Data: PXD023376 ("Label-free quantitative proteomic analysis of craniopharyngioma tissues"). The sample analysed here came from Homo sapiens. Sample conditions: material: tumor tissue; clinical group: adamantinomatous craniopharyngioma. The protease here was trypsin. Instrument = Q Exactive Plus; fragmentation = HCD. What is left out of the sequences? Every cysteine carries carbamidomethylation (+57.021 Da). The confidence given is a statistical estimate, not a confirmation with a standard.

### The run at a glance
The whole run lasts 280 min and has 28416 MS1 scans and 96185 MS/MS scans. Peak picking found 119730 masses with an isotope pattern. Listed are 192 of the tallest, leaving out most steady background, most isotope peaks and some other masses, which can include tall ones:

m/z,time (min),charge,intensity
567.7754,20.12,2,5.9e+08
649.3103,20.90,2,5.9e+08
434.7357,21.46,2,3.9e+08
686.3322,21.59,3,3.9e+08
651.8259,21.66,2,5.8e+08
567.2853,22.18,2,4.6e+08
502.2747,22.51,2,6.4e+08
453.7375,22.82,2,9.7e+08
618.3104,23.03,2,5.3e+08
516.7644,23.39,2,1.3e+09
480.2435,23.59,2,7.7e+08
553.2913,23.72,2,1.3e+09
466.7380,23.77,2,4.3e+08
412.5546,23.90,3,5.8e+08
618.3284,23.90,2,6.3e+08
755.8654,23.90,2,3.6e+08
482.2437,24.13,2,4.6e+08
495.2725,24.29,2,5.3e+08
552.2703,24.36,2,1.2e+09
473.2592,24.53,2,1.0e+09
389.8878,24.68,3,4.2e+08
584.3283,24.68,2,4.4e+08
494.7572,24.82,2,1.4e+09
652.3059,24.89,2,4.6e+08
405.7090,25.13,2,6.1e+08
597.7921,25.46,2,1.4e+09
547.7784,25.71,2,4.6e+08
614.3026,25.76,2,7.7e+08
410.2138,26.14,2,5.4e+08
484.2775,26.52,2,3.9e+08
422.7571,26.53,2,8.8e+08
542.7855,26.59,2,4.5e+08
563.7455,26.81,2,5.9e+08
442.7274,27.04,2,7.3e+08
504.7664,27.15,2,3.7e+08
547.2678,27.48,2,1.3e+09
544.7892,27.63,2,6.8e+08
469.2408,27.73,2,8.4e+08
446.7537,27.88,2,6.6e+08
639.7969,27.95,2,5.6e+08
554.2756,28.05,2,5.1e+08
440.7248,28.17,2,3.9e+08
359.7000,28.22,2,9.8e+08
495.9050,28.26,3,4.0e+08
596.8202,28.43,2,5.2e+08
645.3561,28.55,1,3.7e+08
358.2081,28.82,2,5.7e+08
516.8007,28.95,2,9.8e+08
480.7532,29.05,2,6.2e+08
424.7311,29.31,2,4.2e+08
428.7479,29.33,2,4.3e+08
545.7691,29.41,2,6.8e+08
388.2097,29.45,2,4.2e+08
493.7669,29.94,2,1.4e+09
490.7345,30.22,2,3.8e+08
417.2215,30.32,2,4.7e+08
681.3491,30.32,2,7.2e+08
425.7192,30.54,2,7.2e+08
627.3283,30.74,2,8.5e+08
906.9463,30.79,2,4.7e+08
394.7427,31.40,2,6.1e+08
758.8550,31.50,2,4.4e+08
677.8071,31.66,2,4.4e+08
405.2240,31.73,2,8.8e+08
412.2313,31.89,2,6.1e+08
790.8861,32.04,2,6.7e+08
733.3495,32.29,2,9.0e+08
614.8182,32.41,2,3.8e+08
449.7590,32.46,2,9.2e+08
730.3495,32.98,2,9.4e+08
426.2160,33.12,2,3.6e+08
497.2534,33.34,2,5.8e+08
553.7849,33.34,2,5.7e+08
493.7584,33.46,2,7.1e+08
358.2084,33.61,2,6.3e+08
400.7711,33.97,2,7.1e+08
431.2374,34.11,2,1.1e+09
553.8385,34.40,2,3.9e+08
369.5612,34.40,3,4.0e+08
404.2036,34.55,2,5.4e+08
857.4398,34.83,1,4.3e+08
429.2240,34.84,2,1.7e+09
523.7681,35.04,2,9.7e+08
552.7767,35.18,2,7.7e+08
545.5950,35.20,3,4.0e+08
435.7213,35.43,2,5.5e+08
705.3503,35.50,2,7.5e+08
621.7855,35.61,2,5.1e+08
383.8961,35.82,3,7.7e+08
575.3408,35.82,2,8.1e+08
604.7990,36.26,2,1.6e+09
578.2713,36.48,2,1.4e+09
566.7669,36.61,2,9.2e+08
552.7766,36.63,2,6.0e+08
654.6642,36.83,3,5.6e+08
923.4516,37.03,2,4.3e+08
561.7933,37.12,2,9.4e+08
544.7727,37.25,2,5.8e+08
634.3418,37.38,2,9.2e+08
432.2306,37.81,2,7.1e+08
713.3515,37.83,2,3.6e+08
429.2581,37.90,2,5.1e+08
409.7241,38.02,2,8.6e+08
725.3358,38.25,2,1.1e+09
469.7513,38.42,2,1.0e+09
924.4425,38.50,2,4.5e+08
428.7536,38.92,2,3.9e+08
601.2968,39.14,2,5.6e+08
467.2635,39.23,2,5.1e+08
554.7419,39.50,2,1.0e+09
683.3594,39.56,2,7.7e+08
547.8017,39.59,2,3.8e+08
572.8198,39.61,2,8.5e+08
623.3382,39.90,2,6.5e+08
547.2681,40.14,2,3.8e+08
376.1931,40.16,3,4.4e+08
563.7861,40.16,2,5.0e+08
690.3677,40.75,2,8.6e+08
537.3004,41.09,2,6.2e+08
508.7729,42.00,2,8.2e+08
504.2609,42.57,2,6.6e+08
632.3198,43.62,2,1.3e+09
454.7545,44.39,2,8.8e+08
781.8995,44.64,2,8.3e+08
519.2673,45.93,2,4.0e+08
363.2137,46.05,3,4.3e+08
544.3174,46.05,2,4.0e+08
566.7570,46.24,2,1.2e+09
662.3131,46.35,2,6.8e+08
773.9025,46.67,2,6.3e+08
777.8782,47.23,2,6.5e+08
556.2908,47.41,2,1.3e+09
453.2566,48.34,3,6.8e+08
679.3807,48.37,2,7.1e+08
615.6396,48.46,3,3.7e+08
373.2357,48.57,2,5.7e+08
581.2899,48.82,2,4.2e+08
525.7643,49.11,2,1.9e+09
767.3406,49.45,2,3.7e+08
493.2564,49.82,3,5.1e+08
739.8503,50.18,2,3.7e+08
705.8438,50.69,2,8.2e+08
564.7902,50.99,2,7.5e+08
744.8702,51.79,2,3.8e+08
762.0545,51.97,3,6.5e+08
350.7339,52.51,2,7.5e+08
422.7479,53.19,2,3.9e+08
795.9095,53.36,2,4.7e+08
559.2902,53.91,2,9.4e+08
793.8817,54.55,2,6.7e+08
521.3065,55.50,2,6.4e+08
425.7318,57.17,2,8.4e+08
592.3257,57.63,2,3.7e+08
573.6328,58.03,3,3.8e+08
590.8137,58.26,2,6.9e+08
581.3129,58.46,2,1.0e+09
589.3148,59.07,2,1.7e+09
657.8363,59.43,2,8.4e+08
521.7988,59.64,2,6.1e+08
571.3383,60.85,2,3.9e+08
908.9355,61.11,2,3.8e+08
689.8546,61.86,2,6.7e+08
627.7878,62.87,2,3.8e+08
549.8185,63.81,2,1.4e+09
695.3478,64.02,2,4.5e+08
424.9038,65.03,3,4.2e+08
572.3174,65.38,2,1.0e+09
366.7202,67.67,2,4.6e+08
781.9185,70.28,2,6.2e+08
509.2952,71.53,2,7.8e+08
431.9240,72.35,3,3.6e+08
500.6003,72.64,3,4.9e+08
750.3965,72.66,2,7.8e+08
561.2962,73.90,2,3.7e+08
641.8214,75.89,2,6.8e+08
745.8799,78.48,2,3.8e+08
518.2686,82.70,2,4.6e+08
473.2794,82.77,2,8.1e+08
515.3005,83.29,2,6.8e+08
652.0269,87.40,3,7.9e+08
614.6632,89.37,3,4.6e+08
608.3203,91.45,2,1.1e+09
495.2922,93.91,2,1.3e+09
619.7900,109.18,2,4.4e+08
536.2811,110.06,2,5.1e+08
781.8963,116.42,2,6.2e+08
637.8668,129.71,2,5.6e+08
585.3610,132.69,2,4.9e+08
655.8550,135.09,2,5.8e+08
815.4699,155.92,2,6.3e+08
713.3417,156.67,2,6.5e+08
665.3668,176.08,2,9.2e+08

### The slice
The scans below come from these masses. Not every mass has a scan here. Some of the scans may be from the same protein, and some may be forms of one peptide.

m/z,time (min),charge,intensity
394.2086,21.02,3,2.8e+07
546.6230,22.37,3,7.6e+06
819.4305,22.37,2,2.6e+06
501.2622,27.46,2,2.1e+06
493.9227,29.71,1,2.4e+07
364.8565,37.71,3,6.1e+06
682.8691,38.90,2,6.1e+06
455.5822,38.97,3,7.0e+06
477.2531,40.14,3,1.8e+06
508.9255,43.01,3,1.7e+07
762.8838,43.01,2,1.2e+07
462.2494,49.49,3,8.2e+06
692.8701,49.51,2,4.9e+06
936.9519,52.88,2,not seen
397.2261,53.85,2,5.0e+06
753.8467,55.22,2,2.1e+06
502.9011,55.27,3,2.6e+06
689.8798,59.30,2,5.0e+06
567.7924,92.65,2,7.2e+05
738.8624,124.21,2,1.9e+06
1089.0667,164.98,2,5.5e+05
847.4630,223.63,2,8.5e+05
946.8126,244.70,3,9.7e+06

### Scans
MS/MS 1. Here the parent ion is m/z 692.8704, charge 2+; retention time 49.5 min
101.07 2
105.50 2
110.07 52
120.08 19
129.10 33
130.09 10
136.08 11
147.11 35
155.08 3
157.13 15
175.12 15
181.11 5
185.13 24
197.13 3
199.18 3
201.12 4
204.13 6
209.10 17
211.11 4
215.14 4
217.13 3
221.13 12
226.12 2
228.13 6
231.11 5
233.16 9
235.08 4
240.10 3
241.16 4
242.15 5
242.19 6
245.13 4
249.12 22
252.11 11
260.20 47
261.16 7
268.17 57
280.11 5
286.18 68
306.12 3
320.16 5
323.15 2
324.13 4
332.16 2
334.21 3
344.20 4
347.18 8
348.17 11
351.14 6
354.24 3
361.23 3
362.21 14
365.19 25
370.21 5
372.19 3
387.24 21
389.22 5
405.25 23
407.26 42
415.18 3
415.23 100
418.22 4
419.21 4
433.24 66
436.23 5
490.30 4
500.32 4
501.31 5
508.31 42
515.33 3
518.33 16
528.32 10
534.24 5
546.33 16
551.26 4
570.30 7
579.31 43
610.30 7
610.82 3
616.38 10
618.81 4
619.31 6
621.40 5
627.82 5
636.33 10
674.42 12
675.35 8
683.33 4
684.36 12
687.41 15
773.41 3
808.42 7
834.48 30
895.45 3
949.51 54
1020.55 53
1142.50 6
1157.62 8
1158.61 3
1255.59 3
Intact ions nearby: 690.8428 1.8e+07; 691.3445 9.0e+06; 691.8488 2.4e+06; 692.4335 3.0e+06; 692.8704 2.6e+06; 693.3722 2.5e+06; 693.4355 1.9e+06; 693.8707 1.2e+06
Sequence: INHADFATVQLR (confidence 99%)
Fragment ions: {"949.51": "y8", "1020.55": "y9", "110.07": "imm. H", "579.31": "y10 2+", "834.48": "y7", "365.19": "b3", "120.08": "imm. F", "687.41": "y6", "175.12": "y1", "684.36": "prec-NH3 2+", "348.17": "b3-NH3", "616.38": "y5", "636.33": "y11 2+", "347.18": "b3-H2O", "570.30": "y10-H2O 2+", "228.13": "b2", "436.23": "b4", "627.82": "y11-NH3 2+", "324.13": "internal-HAD", "419.21": "b4-NH3", "418.22": "b4-H2O", "211.11": "b2-NH3", "515.33": "y4", "323.15": "internal-NHA", "101.07": "imm. Q"}

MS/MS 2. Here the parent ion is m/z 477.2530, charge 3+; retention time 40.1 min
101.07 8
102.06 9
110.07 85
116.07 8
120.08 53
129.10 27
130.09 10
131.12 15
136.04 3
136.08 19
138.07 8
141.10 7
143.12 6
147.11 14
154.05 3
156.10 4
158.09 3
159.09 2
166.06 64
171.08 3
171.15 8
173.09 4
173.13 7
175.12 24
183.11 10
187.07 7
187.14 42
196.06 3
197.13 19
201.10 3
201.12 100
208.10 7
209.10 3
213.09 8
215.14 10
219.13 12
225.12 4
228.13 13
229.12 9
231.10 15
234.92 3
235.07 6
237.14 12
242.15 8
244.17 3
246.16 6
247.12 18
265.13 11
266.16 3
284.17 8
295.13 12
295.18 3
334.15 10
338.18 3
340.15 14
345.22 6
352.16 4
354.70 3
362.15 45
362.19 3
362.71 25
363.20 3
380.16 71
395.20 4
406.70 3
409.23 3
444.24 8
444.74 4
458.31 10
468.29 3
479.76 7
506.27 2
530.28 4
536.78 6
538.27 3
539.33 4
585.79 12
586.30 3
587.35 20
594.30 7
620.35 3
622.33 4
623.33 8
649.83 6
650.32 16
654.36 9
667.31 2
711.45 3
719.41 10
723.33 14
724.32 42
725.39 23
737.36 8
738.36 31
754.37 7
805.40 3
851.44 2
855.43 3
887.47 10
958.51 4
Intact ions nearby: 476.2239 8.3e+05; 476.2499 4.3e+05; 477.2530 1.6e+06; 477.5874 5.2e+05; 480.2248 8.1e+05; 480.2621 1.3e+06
Sequence: LQETAYHELVAR (confidence 99%)
Fragment ions: {"110.07": "imm. H", "362.71": "y6 2+", "175.12": "y1", "587.35": "y5", "136.08": "imm. Y", "650.32": "y11-NH3 2+", "887.47": "y7", "458.31": "y4", "102.06": "imm. E", "101.07": "imm. Q", "444.24": "y7 2+", "242.15": "b2", "479.76": "y8 2+", "345.22": "y3", "649.83": "y11-H2O 2+", "246.16": "y2", "225.12": "b2-NH3", "530.28": "y9 2+", "958.51": "y8", "586.30": "y10-NH3 2+", "158.09": "y1-NH3"}

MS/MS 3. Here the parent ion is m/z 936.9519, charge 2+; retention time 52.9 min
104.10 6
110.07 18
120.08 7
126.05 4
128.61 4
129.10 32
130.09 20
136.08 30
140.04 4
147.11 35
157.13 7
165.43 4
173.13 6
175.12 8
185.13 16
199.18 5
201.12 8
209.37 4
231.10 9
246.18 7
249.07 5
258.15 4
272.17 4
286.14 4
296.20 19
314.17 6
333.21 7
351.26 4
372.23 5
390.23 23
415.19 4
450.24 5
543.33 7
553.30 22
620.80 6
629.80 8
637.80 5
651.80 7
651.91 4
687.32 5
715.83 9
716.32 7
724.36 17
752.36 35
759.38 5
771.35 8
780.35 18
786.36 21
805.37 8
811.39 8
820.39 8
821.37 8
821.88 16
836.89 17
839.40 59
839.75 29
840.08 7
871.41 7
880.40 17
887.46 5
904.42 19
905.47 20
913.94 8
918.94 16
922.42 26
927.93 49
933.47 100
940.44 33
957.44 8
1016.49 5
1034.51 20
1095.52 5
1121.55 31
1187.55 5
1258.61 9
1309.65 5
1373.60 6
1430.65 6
Sequence: LSLEGDHSTPPS(+27.99)AYGSVK (confidence 85%)
Fragment ions: {"933.47": "y9", "927.93": "prec-H2O 2+", "147.11": "y1", "752.36": "b7", "940.44": "b9", "129.10": "y1-H2O", "1121.55": "y11", "136.08": "imm. Y", "922.42": "b9-H2O", "390.23": "y4", "553.30": "y5", "130.09": "y1-NH3", "1034.51": "y10", "296.20": "b3-H2O", "110.07": "imm. H", "780.35": "y15 2+", "836.89": "y16 2+", "880.40": "y17 2+", "724.36": "a7", "1258.61": "y12", "715.83": "y14 2+", "821.37": "b8-H2O", "629.80": "y12 2+", "201.12": "b2", "771.35": "y15-H2O 2+", "333.21": "y3", "651.80": "b13-H2O 2+", "871.41": "y17-H2O 2+", "246.18": "y2", "620.80": "y12-H2O 2+", "173.13": "a2", "1430.65": "y14", "687.32": "y13 2+", "1016.49": "y10-H2O", "372.23": "y4-H2O"}

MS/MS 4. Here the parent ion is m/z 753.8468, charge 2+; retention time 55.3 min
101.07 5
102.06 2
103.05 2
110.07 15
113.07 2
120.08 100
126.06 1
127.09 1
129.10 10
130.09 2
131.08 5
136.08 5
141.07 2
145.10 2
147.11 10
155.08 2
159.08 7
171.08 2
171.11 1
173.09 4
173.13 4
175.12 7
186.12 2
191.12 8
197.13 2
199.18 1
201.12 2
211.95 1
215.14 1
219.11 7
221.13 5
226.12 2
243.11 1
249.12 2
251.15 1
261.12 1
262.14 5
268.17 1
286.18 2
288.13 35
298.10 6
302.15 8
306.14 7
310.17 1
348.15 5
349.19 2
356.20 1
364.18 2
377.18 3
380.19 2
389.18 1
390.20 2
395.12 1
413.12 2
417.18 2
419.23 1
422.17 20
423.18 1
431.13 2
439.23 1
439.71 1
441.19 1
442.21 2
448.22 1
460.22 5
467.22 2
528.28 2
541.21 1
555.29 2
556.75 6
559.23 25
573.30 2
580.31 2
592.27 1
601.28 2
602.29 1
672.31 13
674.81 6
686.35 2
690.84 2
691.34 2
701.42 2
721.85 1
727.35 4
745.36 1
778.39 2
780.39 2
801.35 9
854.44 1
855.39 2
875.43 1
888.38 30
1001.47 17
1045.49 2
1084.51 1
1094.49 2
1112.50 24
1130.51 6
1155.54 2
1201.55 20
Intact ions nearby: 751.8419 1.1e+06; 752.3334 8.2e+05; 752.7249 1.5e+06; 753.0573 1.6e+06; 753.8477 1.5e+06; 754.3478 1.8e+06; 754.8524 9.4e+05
Sequence: GTFAQ(+0.98)LSELHCDK (confidence 99%)
Fragment ions: {"120.08": "imm. F", "288.13": "b3-H2O", "888.38": "y7", "559.23": "y4", "1112.50": "y9-H2O", "422.17": "y3", "1201.55": "y10", "1001.47": "y8", "110.07": "imm. H", "672.31": "y5", "129.10": "y1-H2O", "147.11": "y1", "801.35": "y6", "191.12": "internal-FA-CO", "159.08": "b2", "306.14": "b3", "219.11": "internal-FA", "1130.51": "y9", "556.75": "y9-H2O 2+", "674.81": "y11 2+", "298.10": "internal-HC", "348.15": "internal-FAQ(+0.98)", "131.08": "a2", "221.13": "internal-TF-CO", "262.14": "y2", "173.13": "internal-LS-CO", "377.18": "b4", "141.07": "b2-H2O", "130.09": "y1-NH3", "601.28": "y10 2+", "201.12": "internal-LS", "467.22": "internal-SELH", "413.12": "internal-HCD", "102.06": "imm. E", "349.19": "a4", "249.12": "internal-TF", "251.15": "internal-LH", "541.21": "y4-H2O", "592.27": "y10-H2O 2+"}

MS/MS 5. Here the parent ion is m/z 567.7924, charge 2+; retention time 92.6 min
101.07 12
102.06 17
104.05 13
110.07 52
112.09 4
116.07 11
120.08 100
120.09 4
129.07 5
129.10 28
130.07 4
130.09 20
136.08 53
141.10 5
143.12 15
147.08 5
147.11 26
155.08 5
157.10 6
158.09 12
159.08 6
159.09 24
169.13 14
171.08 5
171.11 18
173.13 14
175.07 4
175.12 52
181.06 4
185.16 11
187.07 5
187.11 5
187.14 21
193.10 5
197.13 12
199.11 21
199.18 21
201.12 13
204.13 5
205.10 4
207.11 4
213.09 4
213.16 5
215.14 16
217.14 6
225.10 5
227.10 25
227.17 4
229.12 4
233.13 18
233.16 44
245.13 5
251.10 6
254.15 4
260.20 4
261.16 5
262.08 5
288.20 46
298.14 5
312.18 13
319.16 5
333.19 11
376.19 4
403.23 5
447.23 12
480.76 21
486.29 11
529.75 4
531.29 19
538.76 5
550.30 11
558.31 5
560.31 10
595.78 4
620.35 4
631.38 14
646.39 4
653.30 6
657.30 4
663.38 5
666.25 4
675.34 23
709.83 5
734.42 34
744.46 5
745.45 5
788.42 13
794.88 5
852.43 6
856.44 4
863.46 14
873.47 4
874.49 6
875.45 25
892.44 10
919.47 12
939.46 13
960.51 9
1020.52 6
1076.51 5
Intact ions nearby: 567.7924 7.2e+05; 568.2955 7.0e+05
Sequence: SSPEALDFIR (confidence 98%)
Fragment ions: {"120.08": "imm. F", "175.12": "y1", "288.20": "y2", "734.42": "y6", "480.76": "y8 2+", "102.06": "imm. E", "863.46": "y7", "158.09": "y1-NH3", "550.30": "y4", "960.51": "y8", "663.38": "y5", "298.14": "internal-PEA", "147.08": "a2", "376.19": "internal-LDF", "112.09": "imm. R-NH3", "175.07": "b2"}

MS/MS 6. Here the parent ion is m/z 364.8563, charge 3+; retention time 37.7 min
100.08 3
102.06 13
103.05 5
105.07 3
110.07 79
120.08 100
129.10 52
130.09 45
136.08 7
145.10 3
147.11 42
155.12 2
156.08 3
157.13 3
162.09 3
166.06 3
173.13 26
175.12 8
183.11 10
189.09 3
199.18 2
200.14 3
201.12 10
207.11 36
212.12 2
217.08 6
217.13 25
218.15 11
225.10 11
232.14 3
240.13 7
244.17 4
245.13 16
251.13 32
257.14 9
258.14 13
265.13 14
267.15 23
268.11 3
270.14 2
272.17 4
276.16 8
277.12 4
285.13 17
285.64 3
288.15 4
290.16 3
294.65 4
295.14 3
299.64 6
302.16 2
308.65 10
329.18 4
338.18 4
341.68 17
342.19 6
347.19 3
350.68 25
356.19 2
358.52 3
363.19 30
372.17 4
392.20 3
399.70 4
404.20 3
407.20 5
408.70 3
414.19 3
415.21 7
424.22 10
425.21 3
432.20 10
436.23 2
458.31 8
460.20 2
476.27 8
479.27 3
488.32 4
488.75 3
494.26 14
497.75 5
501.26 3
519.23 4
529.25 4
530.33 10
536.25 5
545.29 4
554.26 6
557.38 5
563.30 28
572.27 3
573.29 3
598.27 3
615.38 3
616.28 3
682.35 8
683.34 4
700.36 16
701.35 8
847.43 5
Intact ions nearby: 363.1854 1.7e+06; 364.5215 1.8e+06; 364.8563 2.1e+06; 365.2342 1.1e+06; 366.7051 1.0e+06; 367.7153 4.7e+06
Sequence: PFFHSLSEK selected as M+1 (confidence 90%) / LYSLDPEQK (confidence 5%)
Fragment ions for the leading candidate: {"120.08": "imm. F", "110.07": "imm. H", "129.10": "y1-H2O", "130.09": "y1-NH3", "147.11": "y1", "363.19": "y3", "563.30": "y5", "173.13": "internal-SL-CO", "350.68": "y6 2+", "217.13": "a2", "267.15": "internal-FF-CO", "341.68": "y6-H2O 2+", "285.13": "internal-FH", "700.36": "y6", "245.13": "b2", "265.13": "b4 2+", "102.06": "imm. E", "258.14": "y2-H2O", "225.10": "internal-HS", "201.12": "internal-SL", "424.22": "y7 2+", "308.65": "b5 2+", "432.20": "internal-FFH", "183.11": "internal-SL-H2O", "257.14": "internal-FH-CO", "682.35": "y6-H2O", "476.27": "y4", "276.16": "y2", "415.21": "y7-H2O 2+", "217.08": "internal-SE", "299.64": "b5-H2O 2+", "847.43": "y7", "497.75": "y8 2+", "399.70": "b7-H2O 2+", "338.18": "internal-HSL", "529.25": "b4", "519.23": "internal-FFHS", "372.17": "internal-FHS", "545.29": "y5-H2O", "683.34": "y6-NH3", "288.15": "internal-SLS", "358.52": "prec-H2O 3+", "189.09": "internal-SE-CO", "501.26": "a4", "598.27": "b5-H2O", "616.28": "b5", "392.20": "b3", "295.14": "internal-FF", "425.21": "internal-HSLS", "408.70": "b7 2+", "488.75": "y8-H2O 2+", "270.14": "internal-SLS-H2O", "356.19": "b6-H2O 2+"}

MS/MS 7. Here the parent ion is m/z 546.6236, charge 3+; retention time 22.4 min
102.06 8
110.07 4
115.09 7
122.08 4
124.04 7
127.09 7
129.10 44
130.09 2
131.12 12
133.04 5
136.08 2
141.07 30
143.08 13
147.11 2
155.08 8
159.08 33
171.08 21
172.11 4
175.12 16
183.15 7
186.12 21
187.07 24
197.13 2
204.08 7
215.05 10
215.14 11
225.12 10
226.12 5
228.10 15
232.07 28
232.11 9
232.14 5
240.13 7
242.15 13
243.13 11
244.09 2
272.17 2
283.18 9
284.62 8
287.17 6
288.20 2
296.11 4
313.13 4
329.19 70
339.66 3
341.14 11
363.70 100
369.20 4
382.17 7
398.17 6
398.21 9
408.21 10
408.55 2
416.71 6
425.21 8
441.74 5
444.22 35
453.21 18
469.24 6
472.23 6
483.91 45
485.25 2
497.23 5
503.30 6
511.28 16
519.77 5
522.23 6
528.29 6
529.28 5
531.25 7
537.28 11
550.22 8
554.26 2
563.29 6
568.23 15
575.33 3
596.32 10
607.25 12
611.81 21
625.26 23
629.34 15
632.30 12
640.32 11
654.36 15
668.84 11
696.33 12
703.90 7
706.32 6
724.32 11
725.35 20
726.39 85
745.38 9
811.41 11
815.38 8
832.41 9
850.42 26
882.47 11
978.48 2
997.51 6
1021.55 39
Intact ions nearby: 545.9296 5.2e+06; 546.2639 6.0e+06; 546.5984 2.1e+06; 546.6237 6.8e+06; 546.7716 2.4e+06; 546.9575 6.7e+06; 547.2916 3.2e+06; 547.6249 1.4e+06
Sequence: ACVTGKPISQGGIHGR (confidence 90%)
Fragment ions: {"1021.55": "y10", "232.07": "b2", "511.28": "y10 2+", "175.12": "y1", "654.36": "y13 2+", "811.41": "y8", "596.32": "y6", "204.08": "a2", "703.90": "y14 2+", "133.04": "imm. C(cam)", "232.14": "y2", "313.13": "b3-H2O", "110.07": "imm. H", "369.20": "y3", "575.33": "y11 2+"}

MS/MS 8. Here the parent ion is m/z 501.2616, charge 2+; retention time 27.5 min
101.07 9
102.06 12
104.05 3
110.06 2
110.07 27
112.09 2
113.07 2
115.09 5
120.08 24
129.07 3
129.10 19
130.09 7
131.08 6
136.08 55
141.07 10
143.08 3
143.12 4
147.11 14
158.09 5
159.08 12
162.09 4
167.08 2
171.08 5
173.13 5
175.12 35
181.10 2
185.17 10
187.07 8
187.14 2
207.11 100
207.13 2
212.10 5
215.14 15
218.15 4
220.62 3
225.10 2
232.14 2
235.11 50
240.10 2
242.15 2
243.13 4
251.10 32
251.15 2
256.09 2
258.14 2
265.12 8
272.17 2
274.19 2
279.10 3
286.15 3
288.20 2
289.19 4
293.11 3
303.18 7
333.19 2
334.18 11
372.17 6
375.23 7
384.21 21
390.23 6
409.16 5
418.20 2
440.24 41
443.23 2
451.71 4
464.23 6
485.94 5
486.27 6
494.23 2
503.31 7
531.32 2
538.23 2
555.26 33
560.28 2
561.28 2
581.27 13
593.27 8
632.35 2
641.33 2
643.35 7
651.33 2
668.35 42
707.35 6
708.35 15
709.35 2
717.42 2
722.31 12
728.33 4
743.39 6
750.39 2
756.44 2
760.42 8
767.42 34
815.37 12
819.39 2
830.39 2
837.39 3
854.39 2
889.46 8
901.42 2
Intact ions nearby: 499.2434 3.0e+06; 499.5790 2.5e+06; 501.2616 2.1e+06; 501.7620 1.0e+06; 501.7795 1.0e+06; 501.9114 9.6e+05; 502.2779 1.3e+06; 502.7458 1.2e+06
Sequence: SFVIDHQR (confidence 99%)
Fragment ions: {"207.11": "a2", "235.11": "b2", "668.35": "y5", "440.24": "y3", "175.12": "y1", "767.42": "y6", "555.26": "y4", "110.07": "imm. H", "120.08": "imm. F", "384.21": "y6 2+", "334.18": "b3", "101.07": "imm. Q", "303.18": "y2", "158.09": "y1-NH3", "286.15": "y2-NH3", "112.09": "imm. R-NH3", "538.23": "y4-NH3", "651.33": "y5-NH3", "750.39": "y6-NH3", "494.23": "internal-IDHQ"}
Looks chimeric with: IEQELTAAK, charge 2, m/z 501.78; its peaks: y1 147.11, y2 218.15, b2 243.13, y3 289.19, y4 390.23, y7 760.42, y8 889.46

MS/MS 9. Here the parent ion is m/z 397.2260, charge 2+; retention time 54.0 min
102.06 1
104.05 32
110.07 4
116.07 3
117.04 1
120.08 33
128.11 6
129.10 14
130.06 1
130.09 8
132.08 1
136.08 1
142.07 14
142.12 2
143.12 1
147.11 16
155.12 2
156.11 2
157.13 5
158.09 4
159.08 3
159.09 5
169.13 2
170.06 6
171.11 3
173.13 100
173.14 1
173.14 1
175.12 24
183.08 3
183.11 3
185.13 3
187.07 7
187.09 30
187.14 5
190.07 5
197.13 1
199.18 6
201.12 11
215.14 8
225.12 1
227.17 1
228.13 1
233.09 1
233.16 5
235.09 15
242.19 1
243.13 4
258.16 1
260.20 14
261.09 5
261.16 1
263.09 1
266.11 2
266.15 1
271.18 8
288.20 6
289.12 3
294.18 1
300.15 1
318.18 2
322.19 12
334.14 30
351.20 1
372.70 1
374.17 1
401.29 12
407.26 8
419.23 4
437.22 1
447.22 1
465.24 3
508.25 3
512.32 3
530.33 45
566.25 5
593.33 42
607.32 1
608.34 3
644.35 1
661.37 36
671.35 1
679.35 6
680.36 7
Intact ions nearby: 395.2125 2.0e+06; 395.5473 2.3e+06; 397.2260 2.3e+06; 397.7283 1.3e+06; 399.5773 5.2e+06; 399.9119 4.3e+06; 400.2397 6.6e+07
Sequence: SLGEFIK (confidence 90%)
Fragment ions: {"173.13": "a2", "593.33": "y5", "120.08": "imm. F", "334.14": "internal-GEF", "147.11": "y1", "260.20": "y2", "129.10": "y1-H2O", "201.12": "b2", "407.26": "y3", "130.09": "y1-NH3", "183.11": "b2-H2O", "102.06": "imm. E", "447.22": "internal-LGEF", "242.19": "y2-H2O", "300.15": "internal-LGE"}

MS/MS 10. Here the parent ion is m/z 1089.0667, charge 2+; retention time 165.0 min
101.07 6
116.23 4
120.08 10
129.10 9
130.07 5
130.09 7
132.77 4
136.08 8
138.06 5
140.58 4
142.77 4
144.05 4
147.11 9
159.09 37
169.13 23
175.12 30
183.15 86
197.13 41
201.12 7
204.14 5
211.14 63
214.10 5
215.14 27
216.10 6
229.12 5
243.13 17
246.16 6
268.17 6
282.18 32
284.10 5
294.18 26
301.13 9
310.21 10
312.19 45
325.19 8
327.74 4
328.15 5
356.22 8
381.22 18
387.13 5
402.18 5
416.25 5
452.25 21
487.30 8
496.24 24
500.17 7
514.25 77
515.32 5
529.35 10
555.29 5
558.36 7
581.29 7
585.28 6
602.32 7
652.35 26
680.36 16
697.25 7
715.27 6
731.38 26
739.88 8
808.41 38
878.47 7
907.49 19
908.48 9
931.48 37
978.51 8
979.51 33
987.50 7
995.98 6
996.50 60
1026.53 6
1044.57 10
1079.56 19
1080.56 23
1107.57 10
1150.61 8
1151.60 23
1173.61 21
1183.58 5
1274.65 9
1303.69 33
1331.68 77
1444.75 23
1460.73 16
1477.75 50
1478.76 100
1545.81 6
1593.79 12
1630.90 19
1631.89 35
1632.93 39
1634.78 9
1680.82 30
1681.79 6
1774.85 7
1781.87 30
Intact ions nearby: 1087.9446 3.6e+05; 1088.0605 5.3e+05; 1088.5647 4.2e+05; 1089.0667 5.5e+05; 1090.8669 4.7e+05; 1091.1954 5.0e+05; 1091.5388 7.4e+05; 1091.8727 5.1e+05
Sequence: not identified

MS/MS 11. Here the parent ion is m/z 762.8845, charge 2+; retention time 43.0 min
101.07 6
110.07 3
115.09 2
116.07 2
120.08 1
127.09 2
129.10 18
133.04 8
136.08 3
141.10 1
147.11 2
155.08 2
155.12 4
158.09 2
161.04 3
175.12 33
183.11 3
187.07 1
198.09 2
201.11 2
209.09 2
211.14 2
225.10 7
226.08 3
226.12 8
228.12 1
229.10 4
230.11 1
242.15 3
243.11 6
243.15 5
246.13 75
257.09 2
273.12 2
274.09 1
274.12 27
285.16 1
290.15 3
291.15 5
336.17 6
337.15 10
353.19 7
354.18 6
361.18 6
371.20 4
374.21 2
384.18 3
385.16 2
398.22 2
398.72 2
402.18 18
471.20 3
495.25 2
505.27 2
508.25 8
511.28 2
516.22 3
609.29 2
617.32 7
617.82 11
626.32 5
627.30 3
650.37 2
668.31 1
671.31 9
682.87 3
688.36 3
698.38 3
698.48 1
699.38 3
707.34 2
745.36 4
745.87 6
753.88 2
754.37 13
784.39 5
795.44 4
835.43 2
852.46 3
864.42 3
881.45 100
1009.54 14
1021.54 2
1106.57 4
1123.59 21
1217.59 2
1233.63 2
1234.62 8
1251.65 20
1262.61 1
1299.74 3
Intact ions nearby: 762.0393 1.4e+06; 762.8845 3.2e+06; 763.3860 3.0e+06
Sequence: CIQNKPLYFADR (confidence 99%)
Fragment ions: {"881.45": "y7", "246.13": "a2", "175.12": "y1", "274.12": "b2", "1123.59": "y9", "1251.65": "y10", "402.18": "b3", "1009.54": "y8", "754.37": "prec-NH3 2+", "617.82": "y10-NH3 2+", "671.31": "y5", "1234.62": "y10-NH3", "508.25": "y4", "133.04": "a1", "617.32": "y10-H2O 2+", "101.07": "imm. Q", "243.11": "internal-QN", "361.18": "y3", "784.39": "y6", "626.32": "y10 2+", "243.15": "internal-NK", "1106.57": "y9-NH3", "371.20": "internal-QNK", "136.08": "imm. Y", "516.22": "b4", "290.15": "y2", "682.87": "y11 2+", "242.15": "internal-IQ", "864.42": "y7-NH3", "158.09": "y1-NH3", "211.14": "internal-PL", "374.21": "internal-PLY", "1233.63": "y10-H2O", "753.88": "prec-H2O 2+", "707.34": "internal-PLYFAD", "385.16": "b3-NH3", "505.27": "y8 2+", "273.12": "y2-NH3", "120.08": "imm. F", "187.07": "internal-AD"}

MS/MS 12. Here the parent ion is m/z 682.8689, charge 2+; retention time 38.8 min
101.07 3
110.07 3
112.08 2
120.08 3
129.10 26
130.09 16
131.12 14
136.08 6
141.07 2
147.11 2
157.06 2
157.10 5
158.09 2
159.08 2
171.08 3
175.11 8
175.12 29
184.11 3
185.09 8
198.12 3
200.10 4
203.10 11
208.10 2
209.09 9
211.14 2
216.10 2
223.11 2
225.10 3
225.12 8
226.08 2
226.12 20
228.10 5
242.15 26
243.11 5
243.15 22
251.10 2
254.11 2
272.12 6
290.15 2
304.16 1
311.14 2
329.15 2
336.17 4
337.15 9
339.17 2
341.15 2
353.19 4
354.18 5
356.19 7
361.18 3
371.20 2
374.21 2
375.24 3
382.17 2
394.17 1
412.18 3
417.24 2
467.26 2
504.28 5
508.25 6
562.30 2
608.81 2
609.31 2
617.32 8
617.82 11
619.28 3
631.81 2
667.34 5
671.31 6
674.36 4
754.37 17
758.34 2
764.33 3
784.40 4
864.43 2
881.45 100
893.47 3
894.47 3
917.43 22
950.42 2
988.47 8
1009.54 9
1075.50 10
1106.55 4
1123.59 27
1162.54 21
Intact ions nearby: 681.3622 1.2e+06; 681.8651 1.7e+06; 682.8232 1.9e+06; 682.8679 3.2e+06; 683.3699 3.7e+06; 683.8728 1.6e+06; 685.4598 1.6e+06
Compared with scan 11, this peptide measures about 160.03 Da lighter. Recurring here: scan 11's y2, y3, y4, y5, y6, y7, y8 and y9. Shifted by that mass: scan 11's b3 to 242.15 (b2 here), b4 to 356.19 (b3 here).
Sequence: IQNKPLYFADR (confidence 99%)
Fragment ions: {"881.45": "y7", "175.12": "y1", "1123.59": "y9", "242.15": "b2", "243.15": "internal-NK", "617.82": "y10-NH3 2+", "1009.54": "y8", "617.32": "y10-H2O 2+", "225.12": "b2-NH3", "356.19": "b3", "136.08": "imm. Y", "508.25": "y4", "671.31": "y5", "243.11": "internal-QN", "674.36": "prec-NH3 2+", "784.40": "y6", "120.08": "imm. F", "361.18": "y3", "101.07": "imm. Q", "211.14": "internal-PL", "158.09": "y1-NH3", "371.20": "internal-QNK", "562.30": "y9 2+", "382.17": "internal-YFA", "864.43": "y7-NH3", "374.21": "internal-PLY", "339.17": "b3-NH3", "311.14": "internal-YF", "290.15": "y2", "467.26": "b4-NH3"}

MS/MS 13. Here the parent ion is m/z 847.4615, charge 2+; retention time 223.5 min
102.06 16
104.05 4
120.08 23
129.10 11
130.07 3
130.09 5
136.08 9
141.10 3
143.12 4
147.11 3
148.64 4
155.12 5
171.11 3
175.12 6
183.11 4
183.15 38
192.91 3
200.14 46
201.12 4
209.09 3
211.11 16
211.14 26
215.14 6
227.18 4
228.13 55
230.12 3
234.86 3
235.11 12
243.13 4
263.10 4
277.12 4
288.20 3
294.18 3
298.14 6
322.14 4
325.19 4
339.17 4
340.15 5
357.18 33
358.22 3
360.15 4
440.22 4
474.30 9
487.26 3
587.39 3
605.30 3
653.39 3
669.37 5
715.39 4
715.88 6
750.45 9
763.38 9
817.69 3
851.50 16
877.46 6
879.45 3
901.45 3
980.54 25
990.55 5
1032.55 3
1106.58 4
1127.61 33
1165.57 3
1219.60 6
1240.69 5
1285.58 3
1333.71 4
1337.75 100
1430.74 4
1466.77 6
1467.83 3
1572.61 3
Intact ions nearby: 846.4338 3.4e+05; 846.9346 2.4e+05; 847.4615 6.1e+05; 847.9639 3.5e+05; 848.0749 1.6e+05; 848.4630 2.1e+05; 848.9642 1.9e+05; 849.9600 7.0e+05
Sequence: NLEPLFETYLSVLR (confidence 99%)
Fragment ions: {"1337.75": "y11", "228.13": "b2", "200.14": "a2", "183.15": "internal-PL-CO", "357.18": "b3", "1127.61": "y9", "211.14": "internal-PL", "980.54": "y8", "120.08": "imm. F", "102.06": "imm. E", "851.50": "y7", "211.11": "b2-NH3", "136.08": "imm. Y", "474.30": "y4", "750.45": "y6", "175.12": "y1", "215.14": "internal-LE-CO", "1466.77": "y12", "340.15": "b3-NH3", "1240.69": "y10", "669.37": "y11 2+", "201.12": "internal-LS", "183.11": "internal-LS-H2O", "243.13": "internal-LE", "339.17": "b3-H2O", "277.12": "internal-FE", "587.39": "y5", "487.26": "internal-EPLF", "288.20": "y2"}

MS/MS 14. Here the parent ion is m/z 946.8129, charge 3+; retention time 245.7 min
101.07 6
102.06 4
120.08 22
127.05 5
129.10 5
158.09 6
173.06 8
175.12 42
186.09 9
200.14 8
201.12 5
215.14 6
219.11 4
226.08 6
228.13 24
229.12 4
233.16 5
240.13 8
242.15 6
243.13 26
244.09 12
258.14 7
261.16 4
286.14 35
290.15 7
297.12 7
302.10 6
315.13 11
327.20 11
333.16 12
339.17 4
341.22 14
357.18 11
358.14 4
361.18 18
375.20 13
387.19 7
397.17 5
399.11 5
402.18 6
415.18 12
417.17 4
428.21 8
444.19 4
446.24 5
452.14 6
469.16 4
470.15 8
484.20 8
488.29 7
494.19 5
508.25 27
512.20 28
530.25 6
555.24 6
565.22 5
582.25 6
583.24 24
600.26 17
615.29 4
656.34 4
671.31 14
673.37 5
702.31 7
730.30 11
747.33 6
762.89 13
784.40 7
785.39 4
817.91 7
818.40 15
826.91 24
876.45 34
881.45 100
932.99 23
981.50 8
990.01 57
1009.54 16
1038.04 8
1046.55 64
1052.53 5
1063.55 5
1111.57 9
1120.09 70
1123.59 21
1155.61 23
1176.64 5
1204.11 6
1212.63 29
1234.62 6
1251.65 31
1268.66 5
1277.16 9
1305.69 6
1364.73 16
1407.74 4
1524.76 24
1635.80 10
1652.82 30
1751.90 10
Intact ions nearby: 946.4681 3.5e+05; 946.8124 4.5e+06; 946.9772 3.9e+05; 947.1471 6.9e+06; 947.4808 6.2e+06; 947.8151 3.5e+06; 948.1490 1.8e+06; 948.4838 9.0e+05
Relative to scan 11, the neutral mass is about 1313.66 Da heavier. The peaks in common include that scan's y3, y4, y5, y6, y7, y8, y9 and y10.
Sequence: GDLENAFLNLVQCIQNKPLYFADR (confidence 99%)
Fragment ions: {"881.45": "y7", "1120.09": "y18 2+", "1046.55": "y17 2+", "990.01": "y16 2+", "175.12": "y1", "286.14": "b3", "876.45": "y14 2+", "1251.65": "y10", "1652.82": "y13", "1212.63": "y20 2+", "512.20": "b5-NH3", "508.25": "y4", "243.13": "internal-LE", "228.13": "internal-LN", "583.24": "b6-NH3", "826.91": "y13 2+", "1524.76": "y12", "1155.61": "y19 2+", "932.99": "y15 2+", "120.08": "imm. F", "1123.59": "y9", "361.18": "y3", "600.26": "b6", "1364.73": "y11", "1009.54": "y8", "818.40": "y13-NH3 2+", "671.31": "y5", "341.22": "internal-LNL", "375.20": "internal-FLN", "762.89": "y12 2+", "415.18": "b4", "244.09": "internal-EN", "333.16": "internal-NAF", "357.18": "internal-LEN", "327.20": "internal-NLV", "315.13": "internal-ENA", "730.30": "b7-NH3", "1751.90": "y14", "1635.80": "y13-NH3", "1277.16": "y21 2+", "1111.57": "y18-NH3 2+", "186.09": "internal-NA", "428.21": "internal-LENA", "981.50": "y16-NH3 2+", "200.14": "internal-LN-CO", "1038.04": "y17-NH3 2+", "173.06": "b2", "488.29": "internal-FLNL", "784.40": "y6", "387.19": "a4", "817.91": "y13-H2O 2+", "290.15": "y2", "258.14": "a3", "297.12": "internal-ENA-H2O", "215.14": "internal-LE-CO", "1234.62": "y10-NH3", "242.15": "internal-IQ", "101.07": "imm. Q", "402.18": "internal-QCI", "226.08": "internal-EN-H2O", "158.09": "y1-NH3", "1204.11": "y20-NH3 2+", "582.25": "b6-H2O", "747.33": "b7", "201.12": "internal-DL-CO", "446.24": "internal-NAFL", "233.16": "internal-FL-CO", "397.17": "b4-H2O", "102.06": "imm. E", "219.11": "internal-AF", "229.12": "internal-DL", "339.17": "internal-LEN-H2O", "261.16": "internal-FL"}

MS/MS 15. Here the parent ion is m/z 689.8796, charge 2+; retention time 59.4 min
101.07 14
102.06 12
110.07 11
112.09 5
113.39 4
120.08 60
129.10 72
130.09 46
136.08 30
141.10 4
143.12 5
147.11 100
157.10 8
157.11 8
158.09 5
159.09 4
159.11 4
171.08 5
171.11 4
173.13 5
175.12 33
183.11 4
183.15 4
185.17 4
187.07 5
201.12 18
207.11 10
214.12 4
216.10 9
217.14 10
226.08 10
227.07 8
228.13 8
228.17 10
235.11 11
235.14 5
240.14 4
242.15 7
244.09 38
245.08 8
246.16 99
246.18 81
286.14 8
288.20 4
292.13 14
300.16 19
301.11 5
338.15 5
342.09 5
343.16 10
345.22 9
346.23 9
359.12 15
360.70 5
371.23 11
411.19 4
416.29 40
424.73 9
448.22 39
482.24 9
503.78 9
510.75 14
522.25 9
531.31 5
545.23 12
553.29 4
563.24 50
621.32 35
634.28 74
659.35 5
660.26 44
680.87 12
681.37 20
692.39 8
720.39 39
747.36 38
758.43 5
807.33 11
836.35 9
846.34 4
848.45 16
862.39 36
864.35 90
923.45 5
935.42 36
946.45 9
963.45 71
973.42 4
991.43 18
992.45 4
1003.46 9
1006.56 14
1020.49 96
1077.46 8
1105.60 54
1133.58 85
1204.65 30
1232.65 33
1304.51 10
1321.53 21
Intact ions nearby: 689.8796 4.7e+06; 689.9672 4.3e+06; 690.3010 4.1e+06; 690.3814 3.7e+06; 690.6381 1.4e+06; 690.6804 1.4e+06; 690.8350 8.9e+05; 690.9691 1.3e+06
Sequence: RFSMVVQDGIVK (confidence 99%)
Fragment ions: {"147.11": "y1", "1020.49": "b9", "1133.58": "b10", "246.18": "y2", "129.10": "y1-H2O", "120.08": "imm. F", "130.09": "y1-NH3", "416.29": "y4", "720.39": "b6", "621.32": "b5", "1232.65": "b11", "1204.65": "y11-H2O", "681.37": "prec-NH3 2+", "848.45": "b7", "101.07": "imm. Q", "510.75": "b9 2+", "680.87": "prec-H2O 2+", "343.16": "internal-VQD", "228.17": "y2-H2O", "522.25": "b4", "424.73": "b7 2+", "482.24": "b8 2+", "1003.46": "b9-NH3", "946.45": "b8-NH3", "286.14": "internal-DGI", "692.39": "a6", "531.31": "y5", "360.70": "b6 2+", "758.43": "y7", "112.09": "imm. R-NH3", "301.11": "internal-QDG"}
Looks chimeric with: GDRSEDFGVNEDLADSDAR, charge 3, m/z 689.97; its peaks: y1 175.12, y2 246.16, y4 448.22, b5 545.23, y5 563.24, y6 634.28, b6 660.26, y7 747.36, b7 807.33, y8 862.39, b8 864.35, y9 991.43, b10 1077.46, b12 1321.53

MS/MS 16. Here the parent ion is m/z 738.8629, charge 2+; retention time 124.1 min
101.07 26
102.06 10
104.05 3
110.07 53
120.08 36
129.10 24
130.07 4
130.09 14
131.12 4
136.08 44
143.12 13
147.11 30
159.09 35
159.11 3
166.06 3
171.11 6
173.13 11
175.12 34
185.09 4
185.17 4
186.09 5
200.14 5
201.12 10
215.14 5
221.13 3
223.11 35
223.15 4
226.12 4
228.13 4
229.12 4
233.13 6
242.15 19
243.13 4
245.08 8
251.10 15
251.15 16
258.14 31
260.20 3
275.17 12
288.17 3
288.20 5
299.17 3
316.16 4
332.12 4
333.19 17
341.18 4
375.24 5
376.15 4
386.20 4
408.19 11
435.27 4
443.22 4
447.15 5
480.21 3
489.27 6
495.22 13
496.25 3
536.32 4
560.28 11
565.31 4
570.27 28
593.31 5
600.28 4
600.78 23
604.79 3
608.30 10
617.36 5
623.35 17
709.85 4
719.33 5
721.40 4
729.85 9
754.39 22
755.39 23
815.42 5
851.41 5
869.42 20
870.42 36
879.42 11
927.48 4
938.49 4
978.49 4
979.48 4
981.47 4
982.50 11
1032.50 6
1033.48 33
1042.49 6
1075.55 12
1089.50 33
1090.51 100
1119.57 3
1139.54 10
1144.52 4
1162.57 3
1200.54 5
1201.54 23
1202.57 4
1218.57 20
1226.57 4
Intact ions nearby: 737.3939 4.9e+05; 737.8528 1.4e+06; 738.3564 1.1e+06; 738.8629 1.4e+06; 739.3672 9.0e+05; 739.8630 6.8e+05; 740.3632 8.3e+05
Sequence: EDLHLEPFYWK (confidence 99%)
Fragment ions: {"110.07": "imm. H", "136.08": "imm. Y", "120.08": "imm. F", "159.09": "imm. W", "147.11": "y1", "129.10": "y1-H2O", "869.42": "y6", "333.19": "y2", "130.09": "y1-NH3", "495.22": "b4", "408.19": "internal-PFY", "560.28": "y8 2+", "982.50": "y7", "608.30": "b5", "102.06": "a1", "729.85": "prec-H2O 2+", "245.08": "b2", "719.33": "b6-H2O", "851.41": "y6-H2O", "316.16": "y2-NH3", "1144.52": "b9", "981.47": "b8", "1119.57": "y8", "496.25": "y3"}

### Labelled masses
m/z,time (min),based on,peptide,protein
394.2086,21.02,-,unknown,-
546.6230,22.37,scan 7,ACVTGKPISQGGIHGR,GLUD1 (or a close relative)
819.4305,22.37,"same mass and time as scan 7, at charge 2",ACVTGKPISQGGIHGR,GLUD1 (or a close relative)
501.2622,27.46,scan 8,SFVIDHQR,SPTLC1
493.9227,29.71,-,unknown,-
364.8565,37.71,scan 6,PFFHSLSEK selected as M+1,TXN
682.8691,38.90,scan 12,IQNKPLYFADR,ANXA2
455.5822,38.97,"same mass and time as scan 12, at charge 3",IQNKPLYFADR,ANXA2
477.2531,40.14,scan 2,LQETAYHELVAR,ARHGAP36
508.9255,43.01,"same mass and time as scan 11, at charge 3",CIQNKPLYFADR,ANXA2
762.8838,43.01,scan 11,CIQNKPLYFADR,ANXA2
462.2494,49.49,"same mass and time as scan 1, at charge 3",INHADFATVQLR,LAMA2
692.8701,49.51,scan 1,INHADFATVQLR,LAMA2
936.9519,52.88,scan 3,LSLEGDHSTPPS(+27.99)AYGSVK,ANXA2 (or a close relative)
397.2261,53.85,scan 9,SLGEFIK,LAMA2
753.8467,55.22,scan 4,GTFAQ(+0.98)LSELHCDK,HBG2 (or a close relative)
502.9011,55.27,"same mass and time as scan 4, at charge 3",GTFAQ(+0.98)LSELHCDK,HBG2 (or a close relative)
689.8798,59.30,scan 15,RFSMVVQDGIVK,PRDX5
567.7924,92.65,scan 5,SSPEALDFIR,ARHGAP36
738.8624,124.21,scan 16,EDLHLEPFYWK,LAMA2
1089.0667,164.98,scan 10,unknown,-
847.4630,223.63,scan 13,NLEPLFETYLSVLR,KRT4 (or a close relative)
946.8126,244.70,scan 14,GDLENAFLNLVQCIQNKPLYFADR,ANXA2

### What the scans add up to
- Scans 1, 9 and 16: 3 peptides of Laminin subunit alpha-2 (LAMA2, P24043). These scans cover residues 1226-1236, 1677-1683 and 2808-2819 of its 3122 residues.
- Scans 2 and 5: 2 peptides of Rho GTPase-activating protein 36 (ARHGAP36, Q6ZRI8). These scans cover residues 63-74 and 443-452 of its 547 residues.
- Scans 3, 11, 12 and 14: 4 peptides of Annexin A2 (ANXA2, P07355). These scans cover residues 11-28 and 250-273 of its 339 residues. 1 of the peptides could also come from a close relative.